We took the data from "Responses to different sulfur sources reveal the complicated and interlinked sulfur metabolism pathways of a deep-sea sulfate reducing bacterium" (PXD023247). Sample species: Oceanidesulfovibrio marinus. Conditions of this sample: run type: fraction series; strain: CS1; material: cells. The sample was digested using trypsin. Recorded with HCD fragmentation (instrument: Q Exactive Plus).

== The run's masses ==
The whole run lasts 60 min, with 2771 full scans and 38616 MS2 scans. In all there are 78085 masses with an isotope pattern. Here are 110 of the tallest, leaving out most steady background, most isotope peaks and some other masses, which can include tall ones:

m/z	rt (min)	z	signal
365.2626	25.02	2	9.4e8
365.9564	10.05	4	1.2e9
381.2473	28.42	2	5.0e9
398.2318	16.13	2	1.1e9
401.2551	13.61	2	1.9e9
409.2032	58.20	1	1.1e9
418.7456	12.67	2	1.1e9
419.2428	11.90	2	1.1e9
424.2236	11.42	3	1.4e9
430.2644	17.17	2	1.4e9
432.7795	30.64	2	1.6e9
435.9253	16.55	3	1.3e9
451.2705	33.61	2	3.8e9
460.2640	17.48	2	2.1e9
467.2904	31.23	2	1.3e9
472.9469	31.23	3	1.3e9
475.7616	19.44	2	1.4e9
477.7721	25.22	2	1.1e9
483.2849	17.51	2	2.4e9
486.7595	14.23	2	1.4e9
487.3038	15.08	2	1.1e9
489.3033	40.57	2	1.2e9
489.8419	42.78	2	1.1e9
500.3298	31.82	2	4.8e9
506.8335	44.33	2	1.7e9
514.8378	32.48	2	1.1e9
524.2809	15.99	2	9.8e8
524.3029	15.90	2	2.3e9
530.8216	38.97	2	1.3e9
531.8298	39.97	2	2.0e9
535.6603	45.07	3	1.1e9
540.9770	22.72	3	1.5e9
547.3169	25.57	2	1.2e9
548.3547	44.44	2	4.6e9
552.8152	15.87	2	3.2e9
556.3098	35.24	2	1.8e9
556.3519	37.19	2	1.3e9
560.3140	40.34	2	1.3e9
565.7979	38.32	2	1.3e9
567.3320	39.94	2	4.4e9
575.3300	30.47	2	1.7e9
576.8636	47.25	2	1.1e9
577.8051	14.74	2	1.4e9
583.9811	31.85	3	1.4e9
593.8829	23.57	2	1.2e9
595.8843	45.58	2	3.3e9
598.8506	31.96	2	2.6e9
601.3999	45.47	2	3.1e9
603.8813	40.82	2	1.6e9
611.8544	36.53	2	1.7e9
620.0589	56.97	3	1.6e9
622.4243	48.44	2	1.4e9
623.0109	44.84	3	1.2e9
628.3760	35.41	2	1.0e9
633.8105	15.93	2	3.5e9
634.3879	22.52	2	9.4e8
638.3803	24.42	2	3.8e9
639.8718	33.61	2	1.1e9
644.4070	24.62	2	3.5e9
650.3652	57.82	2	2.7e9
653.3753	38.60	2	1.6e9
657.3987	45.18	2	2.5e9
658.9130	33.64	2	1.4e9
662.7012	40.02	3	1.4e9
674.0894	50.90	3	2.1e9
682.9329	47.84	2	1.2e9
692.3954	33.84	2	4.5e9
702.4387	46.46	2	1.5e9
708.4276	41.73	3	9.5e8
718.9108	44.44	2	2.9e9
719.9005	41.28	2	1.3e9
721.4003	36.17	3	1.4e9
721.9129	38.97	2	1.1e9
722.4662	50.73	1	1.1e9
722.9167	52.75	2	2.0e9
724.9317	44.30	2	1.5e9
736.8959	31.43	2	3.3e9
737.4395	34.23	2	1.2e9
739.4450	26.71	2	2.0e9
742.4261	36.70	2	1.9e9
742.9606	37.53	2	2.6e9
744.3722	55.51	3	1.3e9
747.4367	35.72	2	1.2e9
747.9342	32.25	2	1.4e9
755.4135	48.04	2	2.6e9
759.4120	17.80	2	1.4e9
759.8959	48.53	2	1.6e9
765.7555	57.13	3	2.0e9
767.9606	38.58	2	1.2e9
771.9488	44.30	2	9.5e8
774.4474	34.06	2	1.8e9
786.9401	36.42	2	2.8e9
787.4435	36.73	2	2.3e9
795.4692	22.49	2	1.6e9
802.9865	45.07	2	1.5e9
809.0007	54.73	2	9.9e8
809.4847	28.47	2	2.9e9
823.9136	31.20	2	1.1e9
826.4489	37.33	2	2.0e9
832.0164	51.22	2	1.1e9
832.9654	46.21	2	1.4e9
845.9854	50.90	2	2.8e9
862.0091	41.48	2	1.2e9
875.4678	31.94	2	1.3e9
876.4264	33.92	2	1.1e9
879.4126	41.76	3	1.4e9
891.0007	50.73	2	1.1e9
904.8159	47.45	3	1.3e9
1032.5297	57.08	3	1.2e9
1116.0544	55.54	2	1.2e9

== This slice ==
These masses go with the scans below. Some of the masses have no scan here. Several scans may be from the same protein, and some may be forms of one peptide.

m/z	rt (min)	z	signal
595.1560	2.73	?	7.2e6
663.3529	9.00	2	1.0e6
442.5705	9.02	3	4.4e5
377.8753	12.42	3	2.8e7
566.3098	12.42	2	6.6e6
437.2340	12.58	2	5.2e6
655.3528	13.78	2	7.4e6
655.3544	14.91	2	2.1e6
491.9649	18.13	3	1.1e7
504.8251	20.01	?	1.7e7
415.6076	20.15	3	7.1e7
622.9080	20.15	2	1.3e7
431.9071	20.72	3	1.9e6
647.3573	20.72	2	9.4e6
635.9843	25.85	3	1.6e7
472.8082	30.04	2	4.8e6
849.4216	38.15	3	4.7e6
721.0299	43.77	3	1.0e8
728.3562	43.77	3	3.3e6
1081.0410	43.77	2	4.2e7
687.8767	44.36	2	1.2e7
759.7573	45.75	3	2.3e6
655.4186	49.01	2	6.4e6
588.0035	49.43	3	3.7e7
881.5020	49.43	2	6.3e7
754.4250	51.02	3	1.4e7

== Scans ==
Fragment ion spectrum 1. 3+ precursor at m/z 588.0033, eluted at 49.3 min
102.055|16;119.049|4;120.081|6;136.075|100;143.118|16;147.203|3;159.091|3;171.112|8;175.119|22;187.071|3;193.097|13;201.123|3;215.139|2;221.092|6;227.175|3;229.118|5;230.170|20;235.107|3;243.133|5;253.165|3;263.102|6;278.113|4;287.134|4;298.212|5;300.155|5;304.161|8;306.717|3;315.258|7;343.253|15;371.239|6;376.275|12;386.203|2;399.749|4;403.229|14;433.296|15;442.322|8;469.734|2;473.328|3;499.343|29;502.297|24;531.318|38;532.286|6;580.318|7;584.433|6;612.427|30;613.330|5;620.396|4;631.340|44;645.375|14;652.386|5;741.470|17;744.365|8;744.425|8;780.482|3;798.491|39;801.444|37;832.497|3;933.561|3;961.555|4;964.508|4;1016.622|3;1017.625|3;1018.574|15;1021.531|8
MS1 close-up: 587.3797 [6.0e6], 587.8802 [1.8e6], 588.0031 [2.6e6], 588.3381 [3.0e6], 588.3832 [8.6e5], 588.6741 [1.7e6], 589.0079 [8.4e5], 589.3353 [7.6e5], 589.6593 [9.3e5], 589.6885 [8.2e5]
Annotated peaks:
| m/z | ion |
|---|---|
| 175.119 | y1 +R |
| 304.161 | y2 +E |
| 403.229 | y3 +V |
| 502.297 | y4 +V |
| 631.340 | y5 +E |
| 744.425 | y6 +I |
| 801.444 | y7 +G |
| 964.508 | y8 +Y |
| 1021.531 | y9 +G |
| 343.253 | b1 +[+229.1629]-I |
| 442.322 | b2 +V |
| 499.343 | b3 +G |
| 612.427 | b4 +L |
| 741.470 | b5 +E |
| 798.491 | b6 +G |
| 961.555 | b7 +Y |
| 1018.574 | b8 +G |
| 287.134 | y2-NH3 |
| 386.203 | y3-NH3 |
| 613.330 | y5-H2O |
| 780.482 | b6-H2O |
| 315.258 | a1 |
| 584.433 | a4 |
| 933.561 | a7 |
| 143.118 | int. GL-CO |
| 171.112 | int. GL |
| 187.071 | int. EG |
| 193.097 | int. GY-CO |
| 201.123 | int. EV-CO |
| 215.139 | int. LE-CO |
| 221.092 | int. GY |
| 229.118 | int. EV |
| 243.133 | int. LE |
| 278.113 | int. GYG |
| 300.155 | int. GLE |
| 102.055 | imm E |
| 136.075 | imm Y |
| 230.170 | whole tag |
Best hit: [+229.1629]-IVGLEGYGIEVVER, 99%
From: Riboflavin biosynthesis protein RibBA (ribBA, A0A6M4X8P4)

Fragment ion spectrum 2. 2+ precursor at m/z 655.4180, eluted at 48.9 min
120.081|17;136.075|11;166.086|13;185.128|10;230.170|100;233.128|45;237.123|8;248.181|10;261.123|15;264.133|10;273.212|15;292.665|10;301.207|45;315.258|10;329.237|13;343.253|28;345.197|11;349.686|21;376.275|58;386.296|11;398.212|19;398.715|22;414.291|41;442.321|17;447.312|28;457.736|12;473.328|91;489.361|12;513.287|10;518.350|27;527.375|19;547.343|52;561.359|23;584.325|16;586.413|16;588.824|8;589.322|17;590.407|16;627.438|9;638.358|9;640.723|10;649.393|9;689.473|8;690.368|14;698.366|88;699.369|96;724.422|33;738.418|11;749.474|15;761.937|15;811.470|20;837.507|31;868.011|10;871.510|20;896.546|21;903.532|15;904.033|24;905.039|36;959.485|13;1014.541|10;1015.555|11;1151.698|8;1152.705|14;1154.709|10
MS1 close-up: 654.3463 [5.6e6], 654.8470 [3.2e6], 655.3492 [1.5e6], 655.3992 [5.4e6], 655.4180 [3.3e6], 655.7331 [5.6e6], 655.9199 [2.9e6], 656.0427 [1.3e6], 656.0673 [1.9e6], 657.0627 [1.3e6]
Annotated peaks:
| m/z | ion |
|---|---|
| 376.275 | y1 +K[+229.1629] |
| 473.328 | y2 +P |
| 586.413 | y3 +L |
| 749.474 | y4 +Y |
| 896.546 | y5 +F |
| 301.207 | b1 +[+229.1629]-A |
| 414.291 | b2 +I |
| 561.359 | b3 +F |
| 724.422 | b4 +Y |
| 837.507 | b5 +L |
| 273.212 | a1 |
| 386.296 | a2 |
| 120.081 | imm F |
| 136.075 | imm Y |
| 230.170 | whole tag |
Best hit: [+229.1629]-AIFYLPK[+229.1629], 99%
From: Leucyl/phenylalanyl-tRNA--protein transferase (aat, A0A6P1ZJK0)

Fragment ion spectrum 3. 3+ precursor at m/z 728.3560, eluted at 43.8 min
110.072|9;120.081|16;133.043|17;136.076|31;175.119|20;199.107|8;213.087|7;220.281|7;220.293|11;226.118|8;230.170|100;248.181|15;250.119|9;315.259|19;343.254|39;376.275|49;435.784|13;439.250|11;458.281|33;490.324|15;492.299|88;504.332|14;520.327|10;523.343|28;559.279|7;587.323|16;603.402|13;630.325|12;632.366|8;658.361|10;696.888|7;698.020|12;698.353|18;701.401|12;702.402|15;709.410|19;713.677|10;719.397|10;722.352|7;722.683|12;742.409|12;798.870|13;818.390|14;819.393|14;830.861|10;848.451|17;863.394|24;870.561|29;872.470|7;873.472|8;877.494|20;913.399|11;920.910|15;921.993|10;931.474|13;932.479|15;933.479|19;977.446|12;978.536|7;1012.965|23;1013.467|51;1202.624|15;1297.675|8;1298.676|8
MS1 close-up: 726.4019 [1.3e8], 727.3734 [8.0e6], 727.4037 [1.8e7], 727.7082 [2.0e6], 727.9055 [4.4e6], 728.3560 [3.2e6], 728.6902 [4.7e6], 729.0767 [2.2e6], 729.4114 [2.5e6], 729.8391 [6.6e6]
Annotated peaks: none
Best hit: unassigned

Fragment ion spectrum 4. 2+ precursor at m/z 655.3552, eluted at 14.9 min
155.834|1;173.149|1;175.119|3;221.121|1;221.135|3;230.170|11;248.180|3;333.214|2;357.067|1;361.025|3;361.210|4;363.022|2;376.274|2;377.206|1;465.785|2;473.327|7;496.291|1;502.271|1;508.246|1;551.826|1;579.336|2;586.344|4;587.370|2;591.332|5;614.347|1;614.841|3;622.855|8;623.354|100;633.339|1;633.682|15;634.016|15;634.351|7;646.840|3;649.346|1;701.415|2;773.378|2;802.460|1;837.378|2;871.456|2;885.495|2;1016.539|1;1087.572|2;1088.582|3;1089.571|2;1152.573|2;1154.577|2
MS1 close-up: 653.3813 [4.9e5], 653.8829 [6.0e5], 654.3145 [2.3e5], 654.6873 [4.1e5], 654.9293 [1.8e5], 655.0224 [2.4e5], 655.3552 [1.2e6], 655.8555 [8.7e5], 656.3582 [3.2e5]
Annotated peaks:
| m/z | ion |
|---|---|
| 376.274 | y1 +K[+229.1629] |
| 473.327 | y2 +P |
| 587.370 | y3 +N |
| 701.415 | y4 +N |
| 802.460 | y5 +T |
| 361.210 | b1 +[+229.1629]-M |
| 508.246 | b2 +M[+15.9949] |
| 837.378 | b5 +TNN |
| 885.495 | y6-CH4SO |
| 773.378 | b5-CH4SO |
| 333.214 | a1 |
| 623.354 | prec-CH4SO++ |
| 646.840 | prec-NH3++ |
| 230.170 | whole tag |
Best hit: [+229.1629]-MM[+15.9949]TNNPK[+229.1629], 65%; or [+229.1629]-M[+15.9949]MTNNPK[+229.1629], 25%
From: Riboflavin biosynthesis protein RibBA (ribBA, A0A6M4X8P4)

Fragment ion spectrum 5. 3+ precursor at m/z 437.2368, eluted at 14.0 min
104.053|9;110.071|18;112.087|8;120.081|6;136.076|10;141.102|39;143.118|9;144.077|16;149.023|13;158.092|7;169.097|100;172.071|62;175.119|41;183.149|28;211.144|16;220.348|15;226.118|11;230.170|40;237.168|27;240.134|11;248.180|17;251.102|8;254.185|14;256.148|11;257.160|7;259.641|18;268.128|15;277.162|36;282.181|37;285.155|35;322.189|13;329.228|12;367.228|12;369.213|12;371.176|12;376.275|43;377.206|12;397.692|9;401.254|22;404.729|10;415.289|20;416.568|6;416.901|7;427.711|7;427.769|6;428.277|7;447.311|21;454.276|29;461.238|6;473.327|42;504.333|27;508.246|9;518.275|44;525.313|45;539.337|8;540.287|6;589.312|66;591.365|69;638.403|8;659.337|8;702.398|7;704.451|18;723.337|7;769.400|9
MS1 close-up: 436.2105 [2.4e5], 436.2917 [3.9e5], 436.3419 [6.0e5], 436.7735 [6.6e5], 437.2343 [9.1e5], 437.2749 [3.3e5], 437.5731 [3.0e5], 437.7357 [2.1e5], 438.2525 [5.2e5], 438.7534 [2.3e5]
Annotated peaks:
| m/z | ion |
|---|---|
| 376.275 | y1 +K[+229.1629] |
| 473.327 | y2 +P |
| 237.168 | y2++ |
| 377.206 | b1 +[+229.1629]-M[+15.9949] |
| 508.246 | b2 +M |
| 723.337 | b4 +TN |
| 659.337 | b4-CH4SO |
| 104.053 | imm M |
| 230.170 | whole tag |
Best hit: [+229.1629]-M[+15.9949]MTNNPK[+229.1629], 85%; or [+229.1629]-MM[+15.9949]TNNPK[+229.1629], 5%
From: Riboflavin biosynthesis protein RibBA (ribBA, A0A6M4X8P4)

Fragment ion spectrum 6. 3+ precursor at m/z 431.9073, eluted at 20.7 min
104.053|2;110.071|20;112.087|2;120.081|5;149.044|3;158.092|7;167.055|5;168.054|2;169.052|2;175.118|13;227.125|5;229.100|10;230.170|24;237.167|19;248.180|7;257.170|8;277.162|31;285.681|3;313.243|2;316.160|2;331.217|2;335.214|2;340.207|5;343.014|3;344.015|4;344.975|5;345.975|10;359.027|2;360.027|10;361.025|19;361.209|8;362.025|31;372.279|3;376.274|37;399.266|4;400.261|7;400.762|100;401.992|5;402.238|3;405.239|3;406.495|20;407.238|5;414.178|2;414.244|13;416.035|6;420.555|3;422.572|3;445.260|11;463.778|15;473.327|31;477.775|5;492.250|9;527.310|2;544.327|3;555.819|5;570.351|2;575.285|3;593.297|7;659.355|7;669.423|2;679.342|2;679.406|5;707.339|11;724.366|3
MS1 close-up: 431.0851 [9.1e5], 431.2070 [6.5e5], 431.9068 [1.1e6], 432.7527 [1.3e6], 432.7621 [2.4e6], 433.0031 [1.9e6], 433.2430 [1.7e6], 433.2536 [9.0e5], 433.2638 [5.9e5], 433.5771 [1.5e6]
Relative to scan 5, this peptide measures about 15.99 Da lighter. Recurring here: scan 5's y1, y2 and y2++. Shifted by that mass: that scan's b1 to 361.209, b2 to 492.250, b4 to 707.339.
Annotated peaks:
| m/z | ion |
|---|---|
| 376.274 | y1 +K[+229.1629] |
| 473.327 | y2 +P |
| 237.167 | y2++ |
| 361.209 | b1 +[+229.1629]-M |
| 492.250 | b2 +M |
| 593.297 | b3 +T |
| 707.339 | b4 +N |
| 575.285 | b3-H2O |
| 679.342 | a4 |
| 104.053 | imm M |
| 230.170 | whole tag |
Best hit: [+229.1629]-MMTNNPK[+229.1629], 98%
From: Riboflavin biosynthesis protein RibBA (ribBA, A0A6M4X8P4)

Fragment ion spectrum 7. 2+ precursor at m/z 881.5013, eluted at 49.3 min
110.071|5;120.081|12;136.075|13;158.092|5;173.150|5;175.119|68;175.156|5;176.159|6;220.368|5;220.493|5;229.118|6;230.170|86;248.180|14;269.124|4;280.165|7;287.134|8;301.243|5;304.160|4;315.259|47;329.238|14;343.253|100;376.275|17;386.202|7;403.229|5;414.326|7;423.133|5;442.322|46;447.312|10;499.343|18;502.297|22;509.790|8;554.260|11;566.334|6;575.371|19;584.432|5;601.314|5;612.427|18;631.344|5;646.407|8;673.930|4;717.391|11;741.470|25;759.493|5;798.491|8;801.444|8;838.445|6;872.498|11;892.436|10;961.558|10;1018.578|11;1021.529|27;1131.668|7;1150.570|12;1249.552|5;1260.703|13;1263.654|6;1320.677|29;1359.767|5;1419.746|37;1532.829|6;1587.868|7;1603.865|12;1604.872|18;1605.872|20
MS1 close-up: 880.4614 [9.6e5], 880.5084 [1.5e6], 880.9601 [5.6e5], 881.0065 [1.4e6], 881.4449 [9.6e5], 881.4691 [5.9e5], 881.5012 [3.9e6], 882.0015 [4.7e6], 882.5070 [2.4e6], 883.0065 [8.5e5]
The same neutral mass as scan 1, in a different charge state and at about the same time. The peaks in common include scan 1's b8, y1, y2, y3, y4, y5, y7 and y9.
Annotated peaks:
| m/z | ion |
|---|---|
| 175.119 | y1 +R |
| 304.160 | y2 +E |
| 403.229 | y3 +V |
| 502.297 | y4 +V |
| 631.344 | y5 +E |
| 801.444 | y7 +GI |
| 1021.529 | y9 +GY |
| 1150.570 | y10 +E |
| 1263.654 | y11 +L |
| 1320.677 | y12 +G |
| 1419.746 | y13 +V |
| 343.253 | b1 +[+229.1629]-I |
| 442.322 | b2 +V |
| 499.343 | b3 +G |
| 612.427 | b4 +L |
| 741.470 | b5 +E |
| 798.491 | b6 +G |
| 961.558 | b7 +Y |
| 1018.578 | b8 +G |
| 1131.668 | b9 +I |
| 1260.703 | b10 +E |
| 1359.767 | b11 +V |
| 1587.868 | b13 +VE |
| 158.092 | y1-NH3 |
| 287.134 | y2-NH3 |
| 386.202 | y3-NH3 |
| 315.259 | a1 |
| 414.326 | a2 |
| 584.432 | a4 |
| 872.498 | prec-H2O++ |
| 229.118 | int. EV |
| 136.075 | imm Y |
| 230.170 | whole tag |
Best hit: [+229.1629]-IVGLEGYGIEVVER, 99%
From: Riboflavin biosynthesis protein RibBA (ribBA, A0A6M4X8P4)

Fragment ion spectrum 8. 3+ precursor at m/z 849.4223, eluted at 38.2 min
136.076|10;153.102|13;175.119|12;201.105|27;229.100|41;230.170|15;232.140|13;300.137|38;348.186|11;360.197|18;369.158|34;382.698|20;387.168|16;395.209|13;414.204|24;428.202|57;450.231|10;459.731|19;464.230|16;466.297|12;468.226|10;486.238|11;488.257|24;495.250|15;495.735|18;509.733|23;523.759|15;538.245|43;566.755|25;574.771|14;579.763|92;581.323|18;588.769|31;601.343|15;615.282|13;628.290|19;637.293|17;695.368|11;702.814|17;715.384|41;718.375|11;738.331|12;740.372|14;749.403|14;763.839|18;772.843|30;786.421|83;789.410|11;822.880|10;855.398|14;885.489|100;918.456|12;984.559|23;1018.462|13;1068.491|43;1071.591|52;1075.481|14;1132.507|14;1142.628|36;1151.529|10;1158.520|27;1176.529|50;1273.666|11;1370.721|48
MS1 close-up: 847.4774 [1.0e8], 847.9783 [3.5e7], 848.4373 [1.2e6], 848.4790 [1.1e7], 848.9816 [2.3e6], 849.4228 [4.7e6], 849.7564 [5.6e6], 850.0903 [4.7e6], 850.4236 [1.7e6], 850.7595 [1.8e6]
Annotated peaks:
| m/z | ion |
|---|---|
| 175.119 | y1 +R |
| 232.140 | y2 +G |
| 360.197 | y3 +Q |
| 488.257 | y4 +Q |
| 601.343 | y5 +L |
| 715.384 | y6 +N |
| 786.421 | y7 +A |
| 885.489 | y8 +V |
| 984.559 | y9 +V |
| 1071.591 | y10 +S |
| 1142.628 | y11 +A |
| 1273.666 | y12 +M |
| 1370.721 | y13 +P |
| 466.297 | b2 +[+229.1629]-VH |
| 581.323 | b3 +D |
| 695.368 | b4 +N |
| 348.186 | b4++ |
| 855.398 | b5 +C[+57.0215] |
| 428.202 | b5++ |
| 1018.462 | b6 +Y |
| 509.733 | b6++ |
| 1075.481 | b7 +G |
| 538.245 | b7++ |
| 1176.529 | b8 +T |
| 588.769 | b8++ |
| 637.293 | b9++ +P |
| 702.814 | b10++ +M |
| 738.331 | b11++ +A |
| 1158.520 | b8-H2O |
| 579.763 | b8-H2O++ |
| 628.290 | b9-H2O++ |
| 772.843 | b12-H2O++ |
| 201.105 | int. PM-CO |
| 229.100 | int. PM |
| 300.137 | int. PMA |
| 387.168 | int. GTPM |
| 486.238 | int. PMASV |
| 136.076 | imm Y |
| 230.170 | whole tag |
Best hit: [+229.1629]-VHDNC[+57.0215]YGTPMASVVANLQQGR, 99%
From: Guanylate kinase (gmk, A0A6P1ZA89)

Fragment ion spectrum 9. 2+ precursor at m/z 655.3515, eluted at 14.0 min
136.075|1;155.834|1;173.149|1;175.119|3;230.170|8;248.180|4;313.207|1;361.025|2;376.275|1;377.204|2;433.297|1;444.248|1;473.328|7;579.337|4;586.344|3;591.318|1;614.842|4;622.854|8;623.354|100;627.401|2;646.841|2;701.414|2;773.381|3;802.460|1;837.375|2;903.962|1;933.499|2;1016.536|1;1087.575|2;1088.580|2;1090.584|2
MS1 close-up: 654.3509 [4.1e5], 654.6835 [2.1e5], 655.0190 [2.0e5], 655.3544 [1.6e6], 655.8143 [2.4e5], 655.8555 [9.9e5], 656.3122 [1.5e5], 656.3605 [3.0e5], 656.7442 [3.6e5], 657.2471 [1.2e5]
Same neutral mass as scan 5, in a different charge state and at about the same time. Shared peaks include scan 5's b1, y1 and y2.
Annotated peaks:
| m/z | ion |
|---|---|
| 376.275 | y1 +K[+229.1629] |
| 473.328 | y2 +P |
| 701.414 | y4 +NN |
| 802.460 | y5 +T |
| 933.499 | y6 +M |
| 377.204 | b1 +[+229.1629]-M[+15.9949] |
| 837.375 | b5 |
| 444.248 | b2-CH4SO |
| 773.381 | b5-CH4SO |
| 623.354 | prec-CH4SO++ |
| 646.841 | prec-NH3++ |
| 230.170 | whole tag |
Best hit: [+229.1629]-M[+15.9949]MTNNPK[+229.1629], 90%
From: Riboflavin biosynthesis protein RibBA (ribBA, A0A6M4X8P4)

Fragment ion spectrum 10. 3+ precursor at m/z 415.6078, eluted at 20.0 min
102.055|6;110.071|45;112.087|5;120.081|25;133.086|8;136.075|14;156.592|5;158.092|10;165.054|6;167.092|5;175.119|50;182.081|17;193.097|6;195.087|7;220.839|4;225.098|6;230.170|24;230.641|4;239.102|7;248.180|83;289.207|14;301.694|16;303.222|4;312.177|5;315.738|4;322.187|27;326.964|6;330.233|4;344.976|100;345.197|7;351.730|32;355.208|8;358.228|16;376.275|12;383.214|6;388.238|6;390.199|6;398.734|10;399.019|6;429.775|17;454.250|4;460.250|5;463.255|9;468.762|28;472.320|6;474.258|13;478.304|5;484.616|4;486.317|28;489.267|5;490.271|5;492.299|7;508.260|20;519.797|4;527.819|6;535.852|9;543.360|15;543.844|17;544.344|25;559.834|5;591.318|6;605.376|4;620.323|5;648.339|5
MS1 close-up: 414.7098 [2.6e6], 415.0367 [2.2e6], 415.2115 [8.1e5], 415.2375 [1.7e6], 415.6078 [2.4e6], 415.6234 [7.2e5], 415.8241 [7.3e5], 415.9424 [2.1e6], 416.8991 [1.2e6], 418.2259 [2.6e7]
Annotated peaks:
| m/z | ion |
|---|---|
| 175.119 | y1 +R |
| 543.360 | y5 |
| 351.730 | b2++ +[+229.1629]-K[+229.1629]D |
| 429.775 | b4++ +GV |
| 486.317 | b5++ +L |
| 535.852 | b6++ +V |
| 158.092 | y1-NH3 |
| 112.087 | imm R-NH3 |
| 230.170 | whole tag |
Best hit: [+229.1629]-K[+229.1629]DGVLVR, 90%
From: Riboflavin biosynthesis protein RibBA (ribBA, A0A6M4X8P4)

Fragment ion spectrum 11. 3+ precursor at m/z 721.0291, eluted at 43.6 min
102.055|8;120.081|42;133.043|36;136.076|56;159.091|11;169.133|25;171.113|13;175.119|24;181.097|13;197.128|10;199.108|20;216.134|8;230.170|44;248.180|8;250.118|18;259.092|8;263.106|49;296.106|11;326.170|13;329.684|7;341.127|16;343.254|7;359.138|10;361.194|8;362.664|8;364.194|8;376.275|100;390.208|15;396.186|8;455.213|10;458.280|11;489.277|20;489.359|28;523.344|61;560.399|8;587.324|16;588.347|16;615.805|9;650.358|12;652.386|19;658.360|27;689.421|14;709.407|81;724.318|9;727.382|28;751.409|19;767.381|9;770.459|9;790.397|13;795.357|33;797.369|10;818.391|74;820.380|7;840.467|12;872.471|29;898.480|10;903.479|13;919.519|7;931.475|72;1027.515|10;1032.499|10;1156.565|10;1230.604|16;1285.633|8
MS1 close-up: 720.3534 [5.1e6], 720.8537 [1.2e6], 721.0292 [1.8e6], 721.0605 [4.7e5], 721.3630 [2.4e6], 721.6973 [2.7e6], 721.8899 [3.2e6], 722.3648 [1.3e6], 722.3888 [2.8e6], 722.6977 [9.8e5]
Annotated peaks:
| m/z | ion |
|---|---|
| 376.275 | y1 +K[+229.1629] |
| 523.344 | y2 +F |
| 652.386 | y3 +E |
| 709.407 | y4 +G |
| 872.471 | y5 +Y |
| 1032.499 | y6 +C[+57.0215] |
| 1230.604 | y8 +PT |
| 615.805 | y8++ |
| 343.254 | b1 +[+229.1629]-I |
| 458.280 | b2 +D |
| 587.324 | b3 +E |
| 658.360 | b4 +A |
| 818.391 | b5 +C[+57.0215] |
| 931.475 | b6 +L |
| 790.397 | a5 |
| 903.479 | a6 |
| 171.113 | int. PT-CO |
| 181.097 | int. PT-H2O |
| 199.108 | int. PT |
| 341.127 | int. PTC[+57.0215]-H2O |
| 359.138 | int. PTC[+57.0215] |
| 102.055 | imm E |
| 120.081 | imm F |
| 133.043 | imm C(cam) |
| 136.076 | imm Y |
| 230.170 | whole tag |
Best hit: [+229.1629]-IDEAC[+57.0215]LPTC[+57.0215]YGEFK[+229.1629], 99%
From: Riboflavin biosynthesis protein RibBA (ribBA, A0A6M4X8P4)

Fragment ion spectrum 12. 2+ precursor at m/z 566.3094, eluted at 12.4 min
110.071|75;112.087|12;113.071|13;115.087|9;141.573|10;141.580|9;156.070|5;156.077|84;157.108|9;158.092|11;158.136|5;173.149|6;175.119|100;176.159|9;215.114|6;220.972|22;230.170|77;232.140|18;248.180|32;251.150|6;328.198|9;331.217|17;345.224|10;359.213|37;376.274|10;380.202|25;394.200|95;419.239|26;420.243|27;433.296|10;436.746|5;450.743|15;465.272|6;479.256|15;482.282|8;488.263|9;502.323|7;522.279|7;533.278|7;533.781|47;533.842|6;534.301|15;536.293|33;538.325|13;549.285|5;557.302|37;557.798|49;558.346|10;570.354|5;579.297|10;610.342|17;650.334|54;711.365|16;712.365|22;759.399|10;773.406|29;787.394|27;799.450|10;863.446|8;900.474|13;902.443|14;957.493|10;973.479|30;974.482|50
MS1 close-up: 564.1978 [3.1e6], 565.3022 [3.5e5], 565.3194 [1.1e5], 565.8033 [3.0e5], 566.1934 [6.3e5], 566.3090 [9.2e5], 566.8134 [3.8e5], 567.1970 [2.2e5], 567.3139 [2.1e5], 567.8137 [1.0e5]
Annotated peaks:
| m/z | ion |
|---|---|
| 175.119 | y1 +R |
| 232.140 | y2 +G |
| 345.224 | y3 +L |
| 482.282 | y4 +H |
| 610.342 | y6 +GA |
| 773.406 | y7 +Y |
| 359.213 | b1 +[+229.1629]-E |
| 522.279 | b2 +Y |
| 579.297 | b3 +G |
| 650.334 | b4 +A |
| 787.394 | b5 +H |
| 394.200 | b5++ |
| 900.474 | b6 +L |
| 450.743 | b6++ |
| 957.493 | b7 +G |
| 479.256 | b7++ |
| 157.108 | y1-H2O |
| 158.092 | y1-NH3 |
| 215.114 | y2-NH3 |
| 328.198 | y3-NH3 |
| 536.293 | y5-NH3 |
| 331.217 | a1 |
| 759.399 | a5 |
| 557.302 | prec-H2O++ |
| 557.798 | prec-NH3++ |
| 251.150 | int. HL |
| 110.071 | imm H |
| 112.087 | imm R-NH3 |
| 230.170 | whole tag |
Best hit: [+229.1629]-EYGAHLGR, 99%
From: Polyprenyl synthetase family protein (DQK91_11910, A0A6P1ZGW4)

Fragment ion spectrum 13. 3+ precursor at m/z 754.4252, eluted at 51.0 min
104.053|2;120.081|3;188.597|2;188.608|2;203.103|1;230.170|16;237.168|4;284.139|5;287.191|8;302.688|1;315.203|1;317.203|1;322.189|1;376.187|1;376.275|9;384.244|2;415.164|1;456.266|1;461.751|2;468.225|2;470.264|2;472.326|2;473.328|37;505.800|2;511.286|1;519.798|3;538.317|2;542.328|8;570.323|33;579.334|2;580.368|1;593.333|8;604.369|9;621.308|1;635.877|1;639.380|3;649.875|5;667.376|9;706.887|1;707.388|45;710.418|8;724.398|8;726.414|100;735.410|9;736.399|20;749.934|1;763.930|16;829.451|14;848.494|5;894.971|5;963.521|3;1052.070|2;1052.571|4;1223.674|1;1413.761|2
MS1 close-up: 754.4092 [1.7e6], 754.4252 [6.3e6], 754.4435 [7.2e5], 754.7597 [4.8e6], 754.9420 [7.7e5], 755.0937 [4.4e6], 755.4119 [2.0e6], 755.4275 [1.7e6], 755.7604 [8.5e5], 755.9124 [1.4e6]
Annotated peaks:
| m/z | ion |
|---|---|
| 376.275 | y1 +K[+229.1629] |
| 473.328 | y2 +P |
| 237.168 | y2++ |
| 604.369 | y3 +M |
| 302.688 | y3++ |
| 735.410 | y4 +M |
| 848.494 | y5 +I |
| 963.521 | y6 +D |
| 1223.674 | y8 +FL |
| 322.189 | b3++ +[+229.1629]-QER |
| 470.264 | b6++ +PQA |
| 519.798 | b7++ +V |
| 593.333 | b8++ +F |
| 649.875 | b9++ +L |
| 1413.761 | b10 +D |
| 707.388 | b10++ |
| 763.930 | b11++ +I |
| 829.451 | b12++ +M |
| 894.971 | b13++ +M |
| 461.751 | b6-NH3++ |
| 511.286 | b7-NH3++ |
| 376.187 | int. FLD |
| 104.053 | imm M |
| 120.081 | imm F |
| 230.170 | whole tag |
Best hit: [+229.1629]-QERPQAVFLDIMMPK[+229.1629], 99%
From: Response regulator (DQK91_09190, A0A6P1ZGV3)

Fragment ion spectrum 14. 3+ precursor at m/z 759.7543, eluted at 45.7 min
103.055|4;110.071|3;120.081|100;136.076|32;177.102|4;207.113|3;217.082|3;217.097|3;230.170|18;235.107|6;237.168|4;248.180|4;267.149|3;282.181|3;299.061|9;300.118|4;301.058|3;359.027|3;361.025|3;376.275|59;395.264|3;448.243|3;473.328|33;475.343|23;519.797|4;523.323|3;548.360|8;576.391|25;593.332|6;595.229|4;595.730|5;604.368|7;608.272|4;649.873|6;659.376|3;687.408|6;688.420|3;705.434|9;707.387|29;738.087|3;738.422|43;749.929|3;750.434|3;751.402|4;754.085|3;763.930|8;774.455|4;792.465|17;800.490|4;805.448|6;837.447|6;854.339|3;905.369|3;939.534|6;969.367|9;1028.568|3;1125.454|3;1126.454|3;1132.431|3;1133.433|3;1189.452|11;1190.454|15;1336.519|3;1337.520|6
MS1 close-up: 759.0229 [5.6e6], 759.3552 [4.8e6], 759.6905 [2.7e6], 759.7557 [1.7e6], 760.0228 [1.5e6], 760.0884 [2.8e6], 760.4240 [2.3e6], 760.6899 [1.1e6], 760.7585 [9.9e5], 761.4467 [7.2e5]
Compared with scan 13, this peptide measures about 15.99 Da heavier. Shared peaks include that scan's b8++, b9++, b10++, b11++, y1, y2, y2++ and y3. Shifted by that mass, divided by the ion's charge: that scan's b12++ to 837.447, y4 to 751.402.
Annotated peaks:
| m/z | ion |
|---|---|
| 376.275 | y1 +K[+229.1629] |
| 473.328 | y2 +P |
| 237.168 | y2++ |
| 604.368 | y3 +M |
| 751.402 | y4 +M[+15.9949] |
| 519.797 | b7++ |
| 593.332 | b8++ +F |
| 649.873 | b9++ +L |
| 707.387 | b10++ +D |
| 763.930 | b11++ +I |
| 837.447 | b12++ +M[+15.9949] |
| 687.408 | y4-CH4SO |
| 800.490 | y5-CH4SO |
| 738.422 | prec-CH4SO+++ |
| 754.085 | prec-NH3+++ |
| 120.081 | imm F |
| 230.170 | whole tag |
Best hit: [+229.1629]-QERPQAVFLDIM[+15.9949]MPK[+229.1629], 99%
From: Response regulator (DQK91_09190, A0A6P1ZGV3)
Likely co-fragmented peptide: [+229.1629]-AM[+15.9949]C[+57.0215]MDDYGFFSETVK[+229.1629] (3+, m/z 759.02): b2 448.243, y2 475.343, y3 576.391, b3 608.272, y4 705.434, y5 792.465, b5 854.339, y6 939.534, b6 969.367, b7 1132.431, b8 1189.452, b9 1336.519

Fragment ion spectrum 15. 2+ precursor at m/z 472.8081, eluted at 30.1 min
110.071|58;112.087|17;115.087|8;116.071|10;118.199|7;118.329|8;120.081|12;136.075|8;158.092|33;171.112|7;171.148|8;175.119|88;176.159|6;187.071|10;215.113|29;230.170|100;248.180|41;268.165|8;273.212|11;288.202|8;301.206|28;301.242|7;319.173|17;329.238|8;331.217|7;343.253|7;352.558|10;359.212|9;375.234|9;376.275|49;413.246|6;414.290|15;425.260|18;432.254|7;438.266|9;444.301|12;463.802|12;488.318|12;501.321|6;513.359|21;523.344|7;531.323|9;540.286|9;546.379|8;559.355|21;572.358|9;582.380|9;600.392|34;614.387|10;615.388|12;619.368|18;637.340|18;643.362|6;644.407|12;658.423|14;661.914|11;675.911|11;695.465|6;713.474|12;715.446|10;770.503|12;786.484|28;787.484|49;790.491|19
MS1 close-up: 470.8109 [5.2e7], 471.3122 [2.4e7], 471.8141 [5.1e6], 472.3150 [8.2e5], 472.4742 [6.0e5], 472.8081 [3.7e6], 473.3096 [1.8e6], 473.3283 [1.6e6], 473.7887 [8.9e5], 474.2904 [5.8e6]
Annotated peaks:
| m/z | ion |
|---|---|
| 175.119 | y1 +R |
| 288.202 | y2 +L |
| 343.253 | b1 +[+229.1629]-L |
| 444.301 | b2 +T |
| 501.321 | b3 +G |
| 600.392 | b4 +V |
| 770.503 | b6 +GL |
| 158.092 | y1-NH3 |
| 582.380 | b4-H2O |
| 463.802 | prec-H2O++ |
| 112.087 | imm R-NH3 |
| 230.170 | whole tag |
Best hit: [+229.1629]-LTGVGLR, 80%
From: Lipoprotein (DQK91_05975, A0A6P1ZJN0), if the peptide is right

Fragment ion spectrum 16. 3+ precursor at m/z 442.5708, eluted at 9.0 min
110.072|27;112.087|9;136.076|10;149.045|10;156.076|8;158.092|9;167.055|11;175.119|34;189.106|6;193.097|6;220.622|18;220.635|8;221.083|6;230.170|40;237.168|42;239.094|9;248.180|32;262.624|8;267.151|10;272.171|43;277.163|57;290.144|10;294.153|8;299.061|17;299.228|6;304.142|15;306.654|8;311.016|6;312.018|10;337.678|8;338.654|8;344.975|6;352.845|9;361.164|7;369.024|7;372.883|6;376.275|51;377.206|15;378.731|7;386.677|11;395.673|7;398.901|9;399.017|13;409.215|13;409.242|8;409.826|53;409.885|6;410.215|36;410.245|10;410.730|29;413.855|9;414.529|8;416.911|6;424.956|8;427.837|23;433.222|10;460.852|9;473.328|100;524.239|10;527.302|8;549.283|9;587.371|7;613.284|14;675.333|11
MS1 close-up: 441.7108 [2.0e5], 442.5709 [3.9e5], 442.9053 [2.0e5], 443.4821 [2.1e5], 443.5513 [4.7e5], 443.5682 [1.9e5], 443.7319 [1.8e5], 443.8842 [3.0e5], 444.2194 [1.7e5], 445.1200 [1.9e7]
Relative to scan 5, this peptide measures about 16.00 Da heavier. The peaks in common include that scan's b1, y1, y2 and y2++. Moved by the same mass: that scan's b2 to 524.239.
Annotated peaks:
| m/z | ion |
|---|---|
| 376.275 | y1 +K[+229.1629] |
| 473.328 | y2 +P |
| 237.168 | y2++ |
| 587.371 | y3 +N |
| 377.206 | b1 +[+229.1629]-M[+15.9949] |
| 524.239 | b2 +M[+15.9949] |
| 675.333 | b4-CH4SO |
| 230.170 | whole tag |
Best hit: [+229.1629]-M[+15.9949]M[+15.9949]TNNPK[+229.1629], 99%
From: Riboflavin biosynthesis protein RibBA (ribBA, A0A6M4X8P4)

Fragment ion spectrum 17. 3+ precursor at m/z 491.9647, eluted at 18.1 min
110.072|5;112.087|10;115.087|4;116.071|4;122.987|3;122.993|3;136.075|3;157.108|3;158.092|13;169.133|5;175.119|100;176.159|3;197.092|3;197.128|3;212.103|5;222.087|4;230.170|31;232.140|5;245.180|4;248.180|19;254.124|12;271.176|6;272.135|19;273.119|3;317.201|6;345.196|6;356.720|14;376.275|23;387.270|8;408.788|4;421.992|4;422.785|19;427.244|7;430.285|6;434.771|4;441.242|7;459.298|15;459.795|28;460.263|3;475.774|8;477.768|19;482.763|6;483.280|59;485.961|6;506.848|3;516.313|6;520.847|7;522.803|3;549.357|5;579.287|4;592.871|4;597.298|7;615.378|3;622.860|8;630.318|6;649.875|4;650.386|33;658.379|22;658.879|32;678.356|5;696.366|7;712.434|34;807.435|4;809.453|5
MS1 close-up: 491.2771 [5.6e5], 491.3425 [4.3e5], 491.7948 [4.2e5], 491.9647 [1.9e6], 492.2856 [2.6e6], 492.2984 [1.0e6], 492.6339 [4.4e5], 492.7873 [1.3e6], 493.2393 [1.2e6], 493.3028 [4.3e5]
Annotated peaks:
| m/z | ion |
|---|---|
| 175.119 | y1 +R |
| 630.318 | y6 |
| 522.803 | y8++ +GK[+229.1629] |
| 317.201 | b1 +[+229.1629]-S |
| 430.285 | b2 +L |
| 422.785 | b4++ +GK[+229.1629] |
| 520.847 | b6++ +PV |
| 549.357 | b7++ +G |
| 592.871 | b8++ +S |
| 650.386 | b9++ +D |
| 157.108 | y1-H2O |
| 158.092 | y1-NH3 |
| 272.135 | y2-H2O |
| 273.119 | y2-NH3 |
| 485.961 | prec-H2O+++ |
| 112.087 | imm R-NH3 |
| 230.170 | whole tag |
Best hit: [+229.1629]-SLGK[+229.1629]PVGSDR, 99%
From: Polyprenyl synthetase family protein (DQK91_11910, A0A6P1ZGW4)

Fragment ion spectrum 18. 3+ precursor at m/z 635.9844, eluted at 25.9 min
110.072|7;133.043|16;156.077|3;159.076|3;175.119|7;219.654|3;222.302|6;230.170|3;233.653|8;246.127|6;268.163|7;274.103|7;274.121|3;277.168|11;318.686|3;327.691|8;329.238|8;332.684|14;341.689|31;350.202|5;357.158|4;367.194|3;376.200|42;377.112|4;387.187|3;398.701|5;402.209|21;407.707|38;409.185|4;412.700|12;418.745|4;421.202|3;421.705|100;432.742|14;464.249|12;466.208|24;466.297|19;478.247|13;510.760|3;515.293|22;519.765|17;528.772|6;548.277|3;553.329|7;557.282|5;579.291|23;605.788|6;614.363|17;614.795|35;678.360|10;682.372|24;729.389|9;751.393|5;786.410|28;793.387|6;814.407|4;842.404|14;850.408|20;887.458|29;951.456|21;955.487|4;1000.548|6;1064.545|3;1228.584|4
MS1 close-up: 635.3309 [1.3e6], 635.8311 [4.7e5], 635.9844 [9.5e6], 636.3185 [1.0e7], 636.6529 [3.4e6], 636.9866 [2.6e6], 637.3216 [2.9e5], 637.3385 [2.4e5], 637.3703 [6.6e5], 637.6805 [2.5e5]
Annotated peaks:
| m/z | ion |
|---|---|
| 175.119 | y1 +R |
| 409.185 | y3 +SM[+15.9949] |
| 466.208 | y4 +G |
| 579.291 | y5 +L |
| 678.360 | y6 +V |
| 793.387 | y7 +D |
| 850.408 | y8 +G |
| 951.456 | y9 +T |
| 1064.545 | y10 +L |
| 329.238 | b1 +[+229.1629]-V |
| 466.297 | b2 +H |
| 233.653 | b2++ |
| 553.329 | b3 +S |
| 277.168 | b3++ |
| 682.372 | b4 +E |
| 341.689 | b4++ |
| 842.404 | b5 +C[+57.0215] |
| 421.705 | b5++ |
| 955.487 | b6 +L |
| 478.247 | b6++ |
| 528.772 | b7++ +T |
| 557.282 | b8++ +G |
| 1228.584 | b9 +D |
| 614.795 | b9++ |
| 402.209 | y4-CH4SO |
| 515.293 | y5-CH4SO |
| 614.363 | y6-CH4SO |
| 729.389 | y7-CH4SO |
| 786.410 | y8-CH4SO |
| 887.458 | y9-CH4SO |
| 1000.548 | y10-CH4SO |
| 268.163 | b3-H2O++ |
| 332.684 | b4-H2O++ |
| 412.700 | b5-H2O++ |
| 519.765 | b7-H2O++ |
| 548.277 | b8-H2O++ |
| 605.788 | b9-H2O++ |
| 814.407 | a5 |
| 159.076 | int. TG |
| 246.127 | int. C[+57.0215]L-CO |
| 274.103 | int. TGD |
| 274.121 | int. C[+57.0215]L |
| 377.112 | int. SEC[+57.0215] |
| 387.187 | int. LTGD |
| 110.072 | imm H |
| 133.043 | imm C(cam) |
| 230.170 | whole tag |
Best hit: [+229.1629]-VHSEC[+57.0215]LTGDVLGSM[+15.9949]R, 99%
From: Riboflavin biosynthesis protein RibBA (ribBA, A0A6M4X8P4)

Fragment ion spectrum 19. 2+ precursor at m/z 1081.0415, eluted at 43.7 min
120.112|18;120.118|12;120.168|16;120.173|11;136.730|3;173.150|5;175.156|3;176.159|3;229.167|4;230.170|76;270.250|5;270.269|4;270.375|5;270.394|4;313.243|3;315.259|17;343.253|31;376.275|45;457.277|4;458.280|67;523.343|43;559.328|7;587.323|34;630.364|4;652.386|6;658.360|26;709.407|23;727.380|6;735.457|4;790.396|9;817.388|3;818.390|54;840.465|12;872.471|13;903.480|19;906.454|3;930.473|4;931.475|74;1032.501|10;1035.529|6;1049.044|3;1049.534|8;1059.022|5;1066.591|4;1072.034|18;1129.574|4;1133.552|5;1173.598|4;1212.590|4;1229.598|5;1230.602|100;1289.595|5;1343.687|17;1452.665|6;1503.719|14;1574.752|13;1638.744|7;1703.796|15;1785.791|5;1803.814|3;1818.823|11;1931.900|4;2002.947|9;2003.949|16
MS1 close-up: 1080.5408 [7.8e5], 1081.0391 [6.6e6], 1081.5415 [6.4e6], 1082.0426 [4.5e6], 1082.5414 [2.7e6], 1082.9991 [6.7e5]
The same neutral mass as scan 11, in a different charge state and at about the same time. The peaks in common include scan 11's b6, y1, y2, y3, y4, y5, y6 and y8.
Annotated peaks:
| m/z | ion |
|---|---|
| 376.275 | y1 +K[+229.1629] |
| 523.343 | y2 +F |
| 652.386 | y3 +E |
| 709.407 | y4 +G |
| 872.471 | y5 +Y |
| 1032.501 | y6 +C[+57.0215] |
| 1133.552 | y7 +T |
| 1230.602 | y8 +P |
| 1343.687 | y9 +L |
| 1503.719 | y10 +C[+57.0215] |
| 1574.752 | y11 +A |
| 1703.796 | y12 +E |
| 1818.823 | y13 +D |
| 343.253 | b1 +[+229.1629]-I |
| 458.280 | b2 +D |
| 587.323 | b3 +E |
| 658.360 | b4 +A |
| 818.390 | b5 +C[+57.0215] |
| 931.475 | b6 +L |
| 1129.574 | b8 +PT |
| 1289.595 | b9 +C[+57.0215] |
| 1452.665 | b10 +Y |
| 1638.744 | b12 +GE |
| 1785.791 | b13 +F |
| 1212.590 | y8-H2O |
| 315.259 | a1 |
| 559.328 | a3 |
| 630.364 | a4 |
| 790.396 | a5 |
| 903.480 | a6 |
| 1072.034 | prec-H2O++ |
| 230.170 | whole tag |
Best hit: [+229.1629]-IDEAC[+57.0215]LPTC[+57.0215]YGEFK[+229.1629], 99%
From: Riboflavin biosynthesis protein RibBA (ribBA, A0A6M4X8P4)

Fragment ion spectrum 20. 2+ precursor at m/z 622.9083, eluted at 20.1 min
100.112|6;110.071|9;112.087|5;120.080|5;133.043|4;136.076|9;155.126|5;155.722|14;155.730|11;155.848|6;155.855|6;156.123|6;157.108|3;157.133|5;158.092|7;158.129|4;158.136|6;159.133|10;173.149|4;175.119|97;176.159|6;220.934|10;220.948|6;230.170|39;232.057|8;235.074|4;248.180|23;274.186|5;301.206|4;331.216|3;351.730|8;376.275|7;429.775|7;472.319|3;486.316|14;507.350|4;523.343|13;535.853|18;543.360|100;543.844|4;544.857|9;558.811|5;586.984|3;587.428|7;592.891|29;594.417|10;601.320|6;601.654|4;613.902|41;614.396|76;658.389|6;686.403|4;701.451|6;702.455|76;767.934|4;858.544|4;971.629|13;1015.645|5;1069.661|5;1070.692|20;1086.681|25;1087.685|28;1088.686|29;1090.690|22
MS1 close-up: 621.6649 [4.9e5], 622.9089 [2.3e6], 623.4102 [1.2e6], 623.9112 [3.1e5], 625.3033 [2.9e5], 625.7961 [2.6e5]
Same neutral mass as scan 10, at another charge and at about the same time. The peaks in common include scan 10's b4++, b5++, b6++, y1 and y5.
Annotated peaks:
| m/z | ion |
|---|---|
| 175.119 | y1 +R |
| 274.186 | y2 +V |
| 543.360 | y5 +GVL |
| 658.389 | y6 +D |
| 587.428 | b1 +[+229.1629]-K[+229.1629] |
| 702.455 | b2 +D |
| 858.544 | b4 +GV |
| 429.775 | b4++ |
| 971.629 | b5 +L |
| 486.316 | b5++ |
| 1070.692 | b6 +V |
| 535.853 | b6++ |
| 157.108 | y1-H2O |
| 158.092 | y1-NH3 |
| 613.902 | prec-H2O++ |
| 614.396 | prec-NH3++ |
| 112.087 | imm R-NH3 |
| 230.170 | whole tag |
Best hit: [+229.1629]-K[+229.1629]DGVLVR, 95%
From: Riboflavin biosynthesis protein RibBA (ribBA, A0A6M4X8P4)

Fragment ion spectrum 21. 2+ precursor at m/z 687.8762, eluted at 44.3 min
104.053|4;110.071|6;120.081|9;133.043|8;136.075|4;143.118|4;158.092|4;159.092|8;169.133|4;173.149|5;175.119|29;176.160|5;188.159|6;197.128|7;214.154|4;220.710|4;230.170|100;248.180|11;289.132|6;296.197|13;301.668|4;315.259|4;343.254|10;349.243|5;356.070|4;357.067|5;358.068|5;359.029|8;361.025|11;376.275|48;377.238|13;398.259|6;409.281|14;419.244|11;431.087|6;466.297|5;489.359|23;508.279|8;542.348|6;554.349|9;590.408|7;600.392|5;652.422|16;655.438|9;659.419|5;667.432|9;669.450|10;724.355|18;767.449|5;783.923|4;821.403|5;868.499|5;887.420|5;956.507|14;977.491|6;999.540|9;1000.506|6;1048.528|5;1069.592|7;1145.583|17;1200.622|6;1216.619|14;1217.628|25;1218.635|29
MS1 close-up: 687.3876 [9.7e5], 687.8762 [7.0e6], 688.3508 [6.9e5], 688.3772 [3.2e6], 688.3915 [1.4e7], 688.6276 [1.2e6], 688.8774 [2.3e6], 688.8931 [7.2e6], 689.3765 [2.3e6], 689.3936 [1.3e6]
Annotated peaks:
| m/z | ion |
|---|---|
| 175.119 | y1 +R |
| 419.244 | y3 +IM |
| 821.403 | y6 +IC[+57.0215]E |
| 977.491 | y8 +GV |
| 1048.528 | y9 +A |
| 398.259 | b2 +[+229.1629]-PA |
| 554.349 | b4 +GV |
| 667.432 | b5 +I |
| 956.507 | b7 +C[+57.0215]E |
| 1069.592 | b8 +I |
| 1200.622 | b9 +M |
| 158.092 | y1-NH3 |
| 289.132 | y2-NH3 |
| 104.053 | imm M |
| 133.043 | imm C(cam) |
| 230.170 | whole tag |
Best hit: [+229.1629]-PAGVIC[+57.0215]EIMR, 99%
From: Riboflavin biosynthesis protein RibBA (ribBA, A0A6M4X8P4)

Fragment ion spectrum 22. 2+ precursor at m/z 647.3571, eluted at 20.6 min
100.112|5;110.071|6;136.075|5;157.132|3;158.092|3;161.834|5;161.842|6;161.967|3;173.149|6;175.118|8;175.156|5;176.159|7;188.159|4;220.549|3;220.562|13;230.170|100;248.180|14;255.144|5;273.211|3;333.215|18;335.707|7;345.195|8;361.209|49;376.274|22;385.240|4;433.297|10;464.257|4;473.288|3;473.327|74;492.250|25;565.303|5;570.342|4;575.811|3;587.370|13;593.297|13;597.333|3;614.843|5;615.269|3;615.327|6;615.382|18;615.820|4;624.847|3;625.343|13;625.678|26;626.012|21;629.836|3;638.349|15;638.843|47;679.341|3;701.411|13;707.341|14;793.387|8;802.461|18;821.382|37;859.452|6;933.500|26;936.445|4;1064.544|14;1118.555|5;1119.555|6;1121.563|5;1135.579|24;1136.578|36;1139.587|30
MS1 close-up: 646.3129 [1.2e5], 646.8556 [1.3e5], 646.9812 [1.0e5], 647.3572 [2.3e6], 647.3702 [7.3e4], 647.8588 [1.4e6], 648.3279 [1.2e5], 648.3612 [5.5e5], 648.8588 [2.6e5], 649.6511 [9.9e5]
Same neutral mass as scan 6, at another charge and at about the same time. Recurring here: scan 6's b1, b2, b3, b4, y1 and y2.
Annotated peaks:
| m/z | ion |
|---|---|
| 376.274 | y1 +K[+229.1629] |
| 473.327 | y2 +P |
| 587.370 | y3 +N |
| 701.411 | y4 +N |
| 802.461 | y5 +T |
| 933.500 | y6 +M |
| 361.209 | b1 +[+229.1629]-M |
| 492.250 | b2 +M |
| 593.297 | b3 +T |
| 707.341 | b4 +N |
| 821.382 | b5 +N |
| 570.342 | y3-NH3 |
| 333.215 | a1 |
| 464.257 | a2 |
| 565.303 | a3 |
| 679.341 | a4 |
| 793.387 | a5 |
| 638.349 | prec-H2O++ |
| 638.843 | prec-NH3++ |
| 230.170 | whole tag |
Best hit: [+229.1629]-MMTNNPK[+229.1629], 99%
From: Riboflavin biosynthesis protein RibBA (ribBA, A0A6M4X8P4)

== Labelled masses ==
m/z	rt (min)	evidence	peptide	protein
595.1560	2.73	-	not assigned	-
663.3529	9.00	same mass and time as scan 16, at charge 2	[+229.1629]-M[+15.9949]M[+15.9949]TNNPK[+229.1629]	ribBA
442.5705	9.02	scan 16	[+229.1629]-M[+15.9949]M[+15.9949]TNNPK[+229.1629]	ribBA
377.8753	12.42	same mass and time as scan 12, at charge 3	[+229.1629]-EYGAHLGR	Polyprenyl synthetase family protein (A0A6P1ZGW4)
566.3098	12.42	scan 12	[+229.1629]-EYGAHLGR	Polyprenyl synthetase family protein (A0A6P1ZGW4)
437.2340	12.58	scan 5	[+229.1629]-M[+15.9949]MTNNPK[+229.1629] (site uncertain)	ribBA
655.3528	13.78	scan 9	[+229.1629]-M[+15.9949]MTNNPK[+229.1629]	ribBA
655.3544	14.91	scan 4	[+229.1629]-MM[+15.9949]TNNPK[+229.1629] (site uncertain)	ribBA
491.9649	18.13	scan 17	[+229.1629]-SLGK[+229.1629]PVGSDR	Polyprenyl synthetase family protein (A0A6P1ZGW4)
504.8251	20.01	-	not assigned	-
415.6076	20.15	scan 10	[+229.1629]-K[+229.1629]DGVLVR	ribBA
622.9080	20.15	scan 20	[+229.1629]-K[+229.1629]DGVLVR	ribBA
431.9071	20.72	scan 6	[+229.1629]-MMTNNPK[+229.1629]	ribBA
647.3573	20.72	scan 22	[+229.1629]-MMTNNPK[+229.1629]	ribBA
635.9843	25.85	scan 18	[+229.1629]-VHSEC[+57.0215]LTGDVLGSM[+15.9949]R	ribBA
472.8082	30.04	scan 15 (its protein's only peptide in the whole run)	[+229.1629]-LTGVGLR (uncertain)	Lipoprotein (A0A6P1ZJN0), if the peptide is right (rests on one peptide)
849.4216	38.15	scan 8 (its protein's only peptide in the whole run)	[+229.1629]-VHDNC[+57.0215]YGTPMASVVANLQQGR	gmk (rests on one peptide)
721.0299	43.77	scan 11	[+229.1629]-IDEAC[+57.0215]LPTC[+57.0215]YGEFK[+229.1629]	ribBA
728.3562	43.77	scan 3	not assigned	-
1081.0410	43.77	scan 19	[+229.1629]-IDEAC[+57.0215]LPTC[+57.0215]YGEFK[+229.1629]	ribBA
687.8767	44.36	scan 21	[+229.1629]-PAGVIC[+57.0215]EIMR	ribBA
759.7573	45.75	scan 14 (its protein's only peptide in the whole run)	[+229.1629]-QERPQAVFLDIM[+15.9949]MPK[+229.1629]	Response regulator (A0A6P1ZGV3) (rests on one peptide)
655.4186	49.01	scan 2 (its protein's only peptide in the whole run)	[+229.1629]-AIFYLPK[+229.1629]	aat (rests on one peptide)
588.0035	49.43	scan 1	[+229.1629]-IVGLEGYGIEVVER	ribBA
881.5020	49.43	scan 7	[+229.1629]-IVGLEGYGIEVVER	ribBA
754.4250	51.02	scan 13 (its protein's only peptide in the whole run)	[+229.1629]-QERPQAVFLDIMMPK[+229.1629]	Response regulator (A0A6P1ZGV3) (rests on one peptide)

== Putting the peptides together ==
- Scans 1, 4, 5, 6, 7, 9, 10, 11, 16, 18, 19, 20, 21 and 22: 6 peptides of Riboflavin biosynthesis protein RibBA (ribBA, A0A6M4X8P4). These scans cover residues 134-140, 158-167, 210-223, 254-268, 351-357 and 359-372 of its 413 residues.
- Scans 12 and 17: 2 peptides of Polyprenyl synthetase family protein (DQK91_11910, A0A6P1ZGW4). These scans cover residues 218-225 and 242-251 of its 308 residues.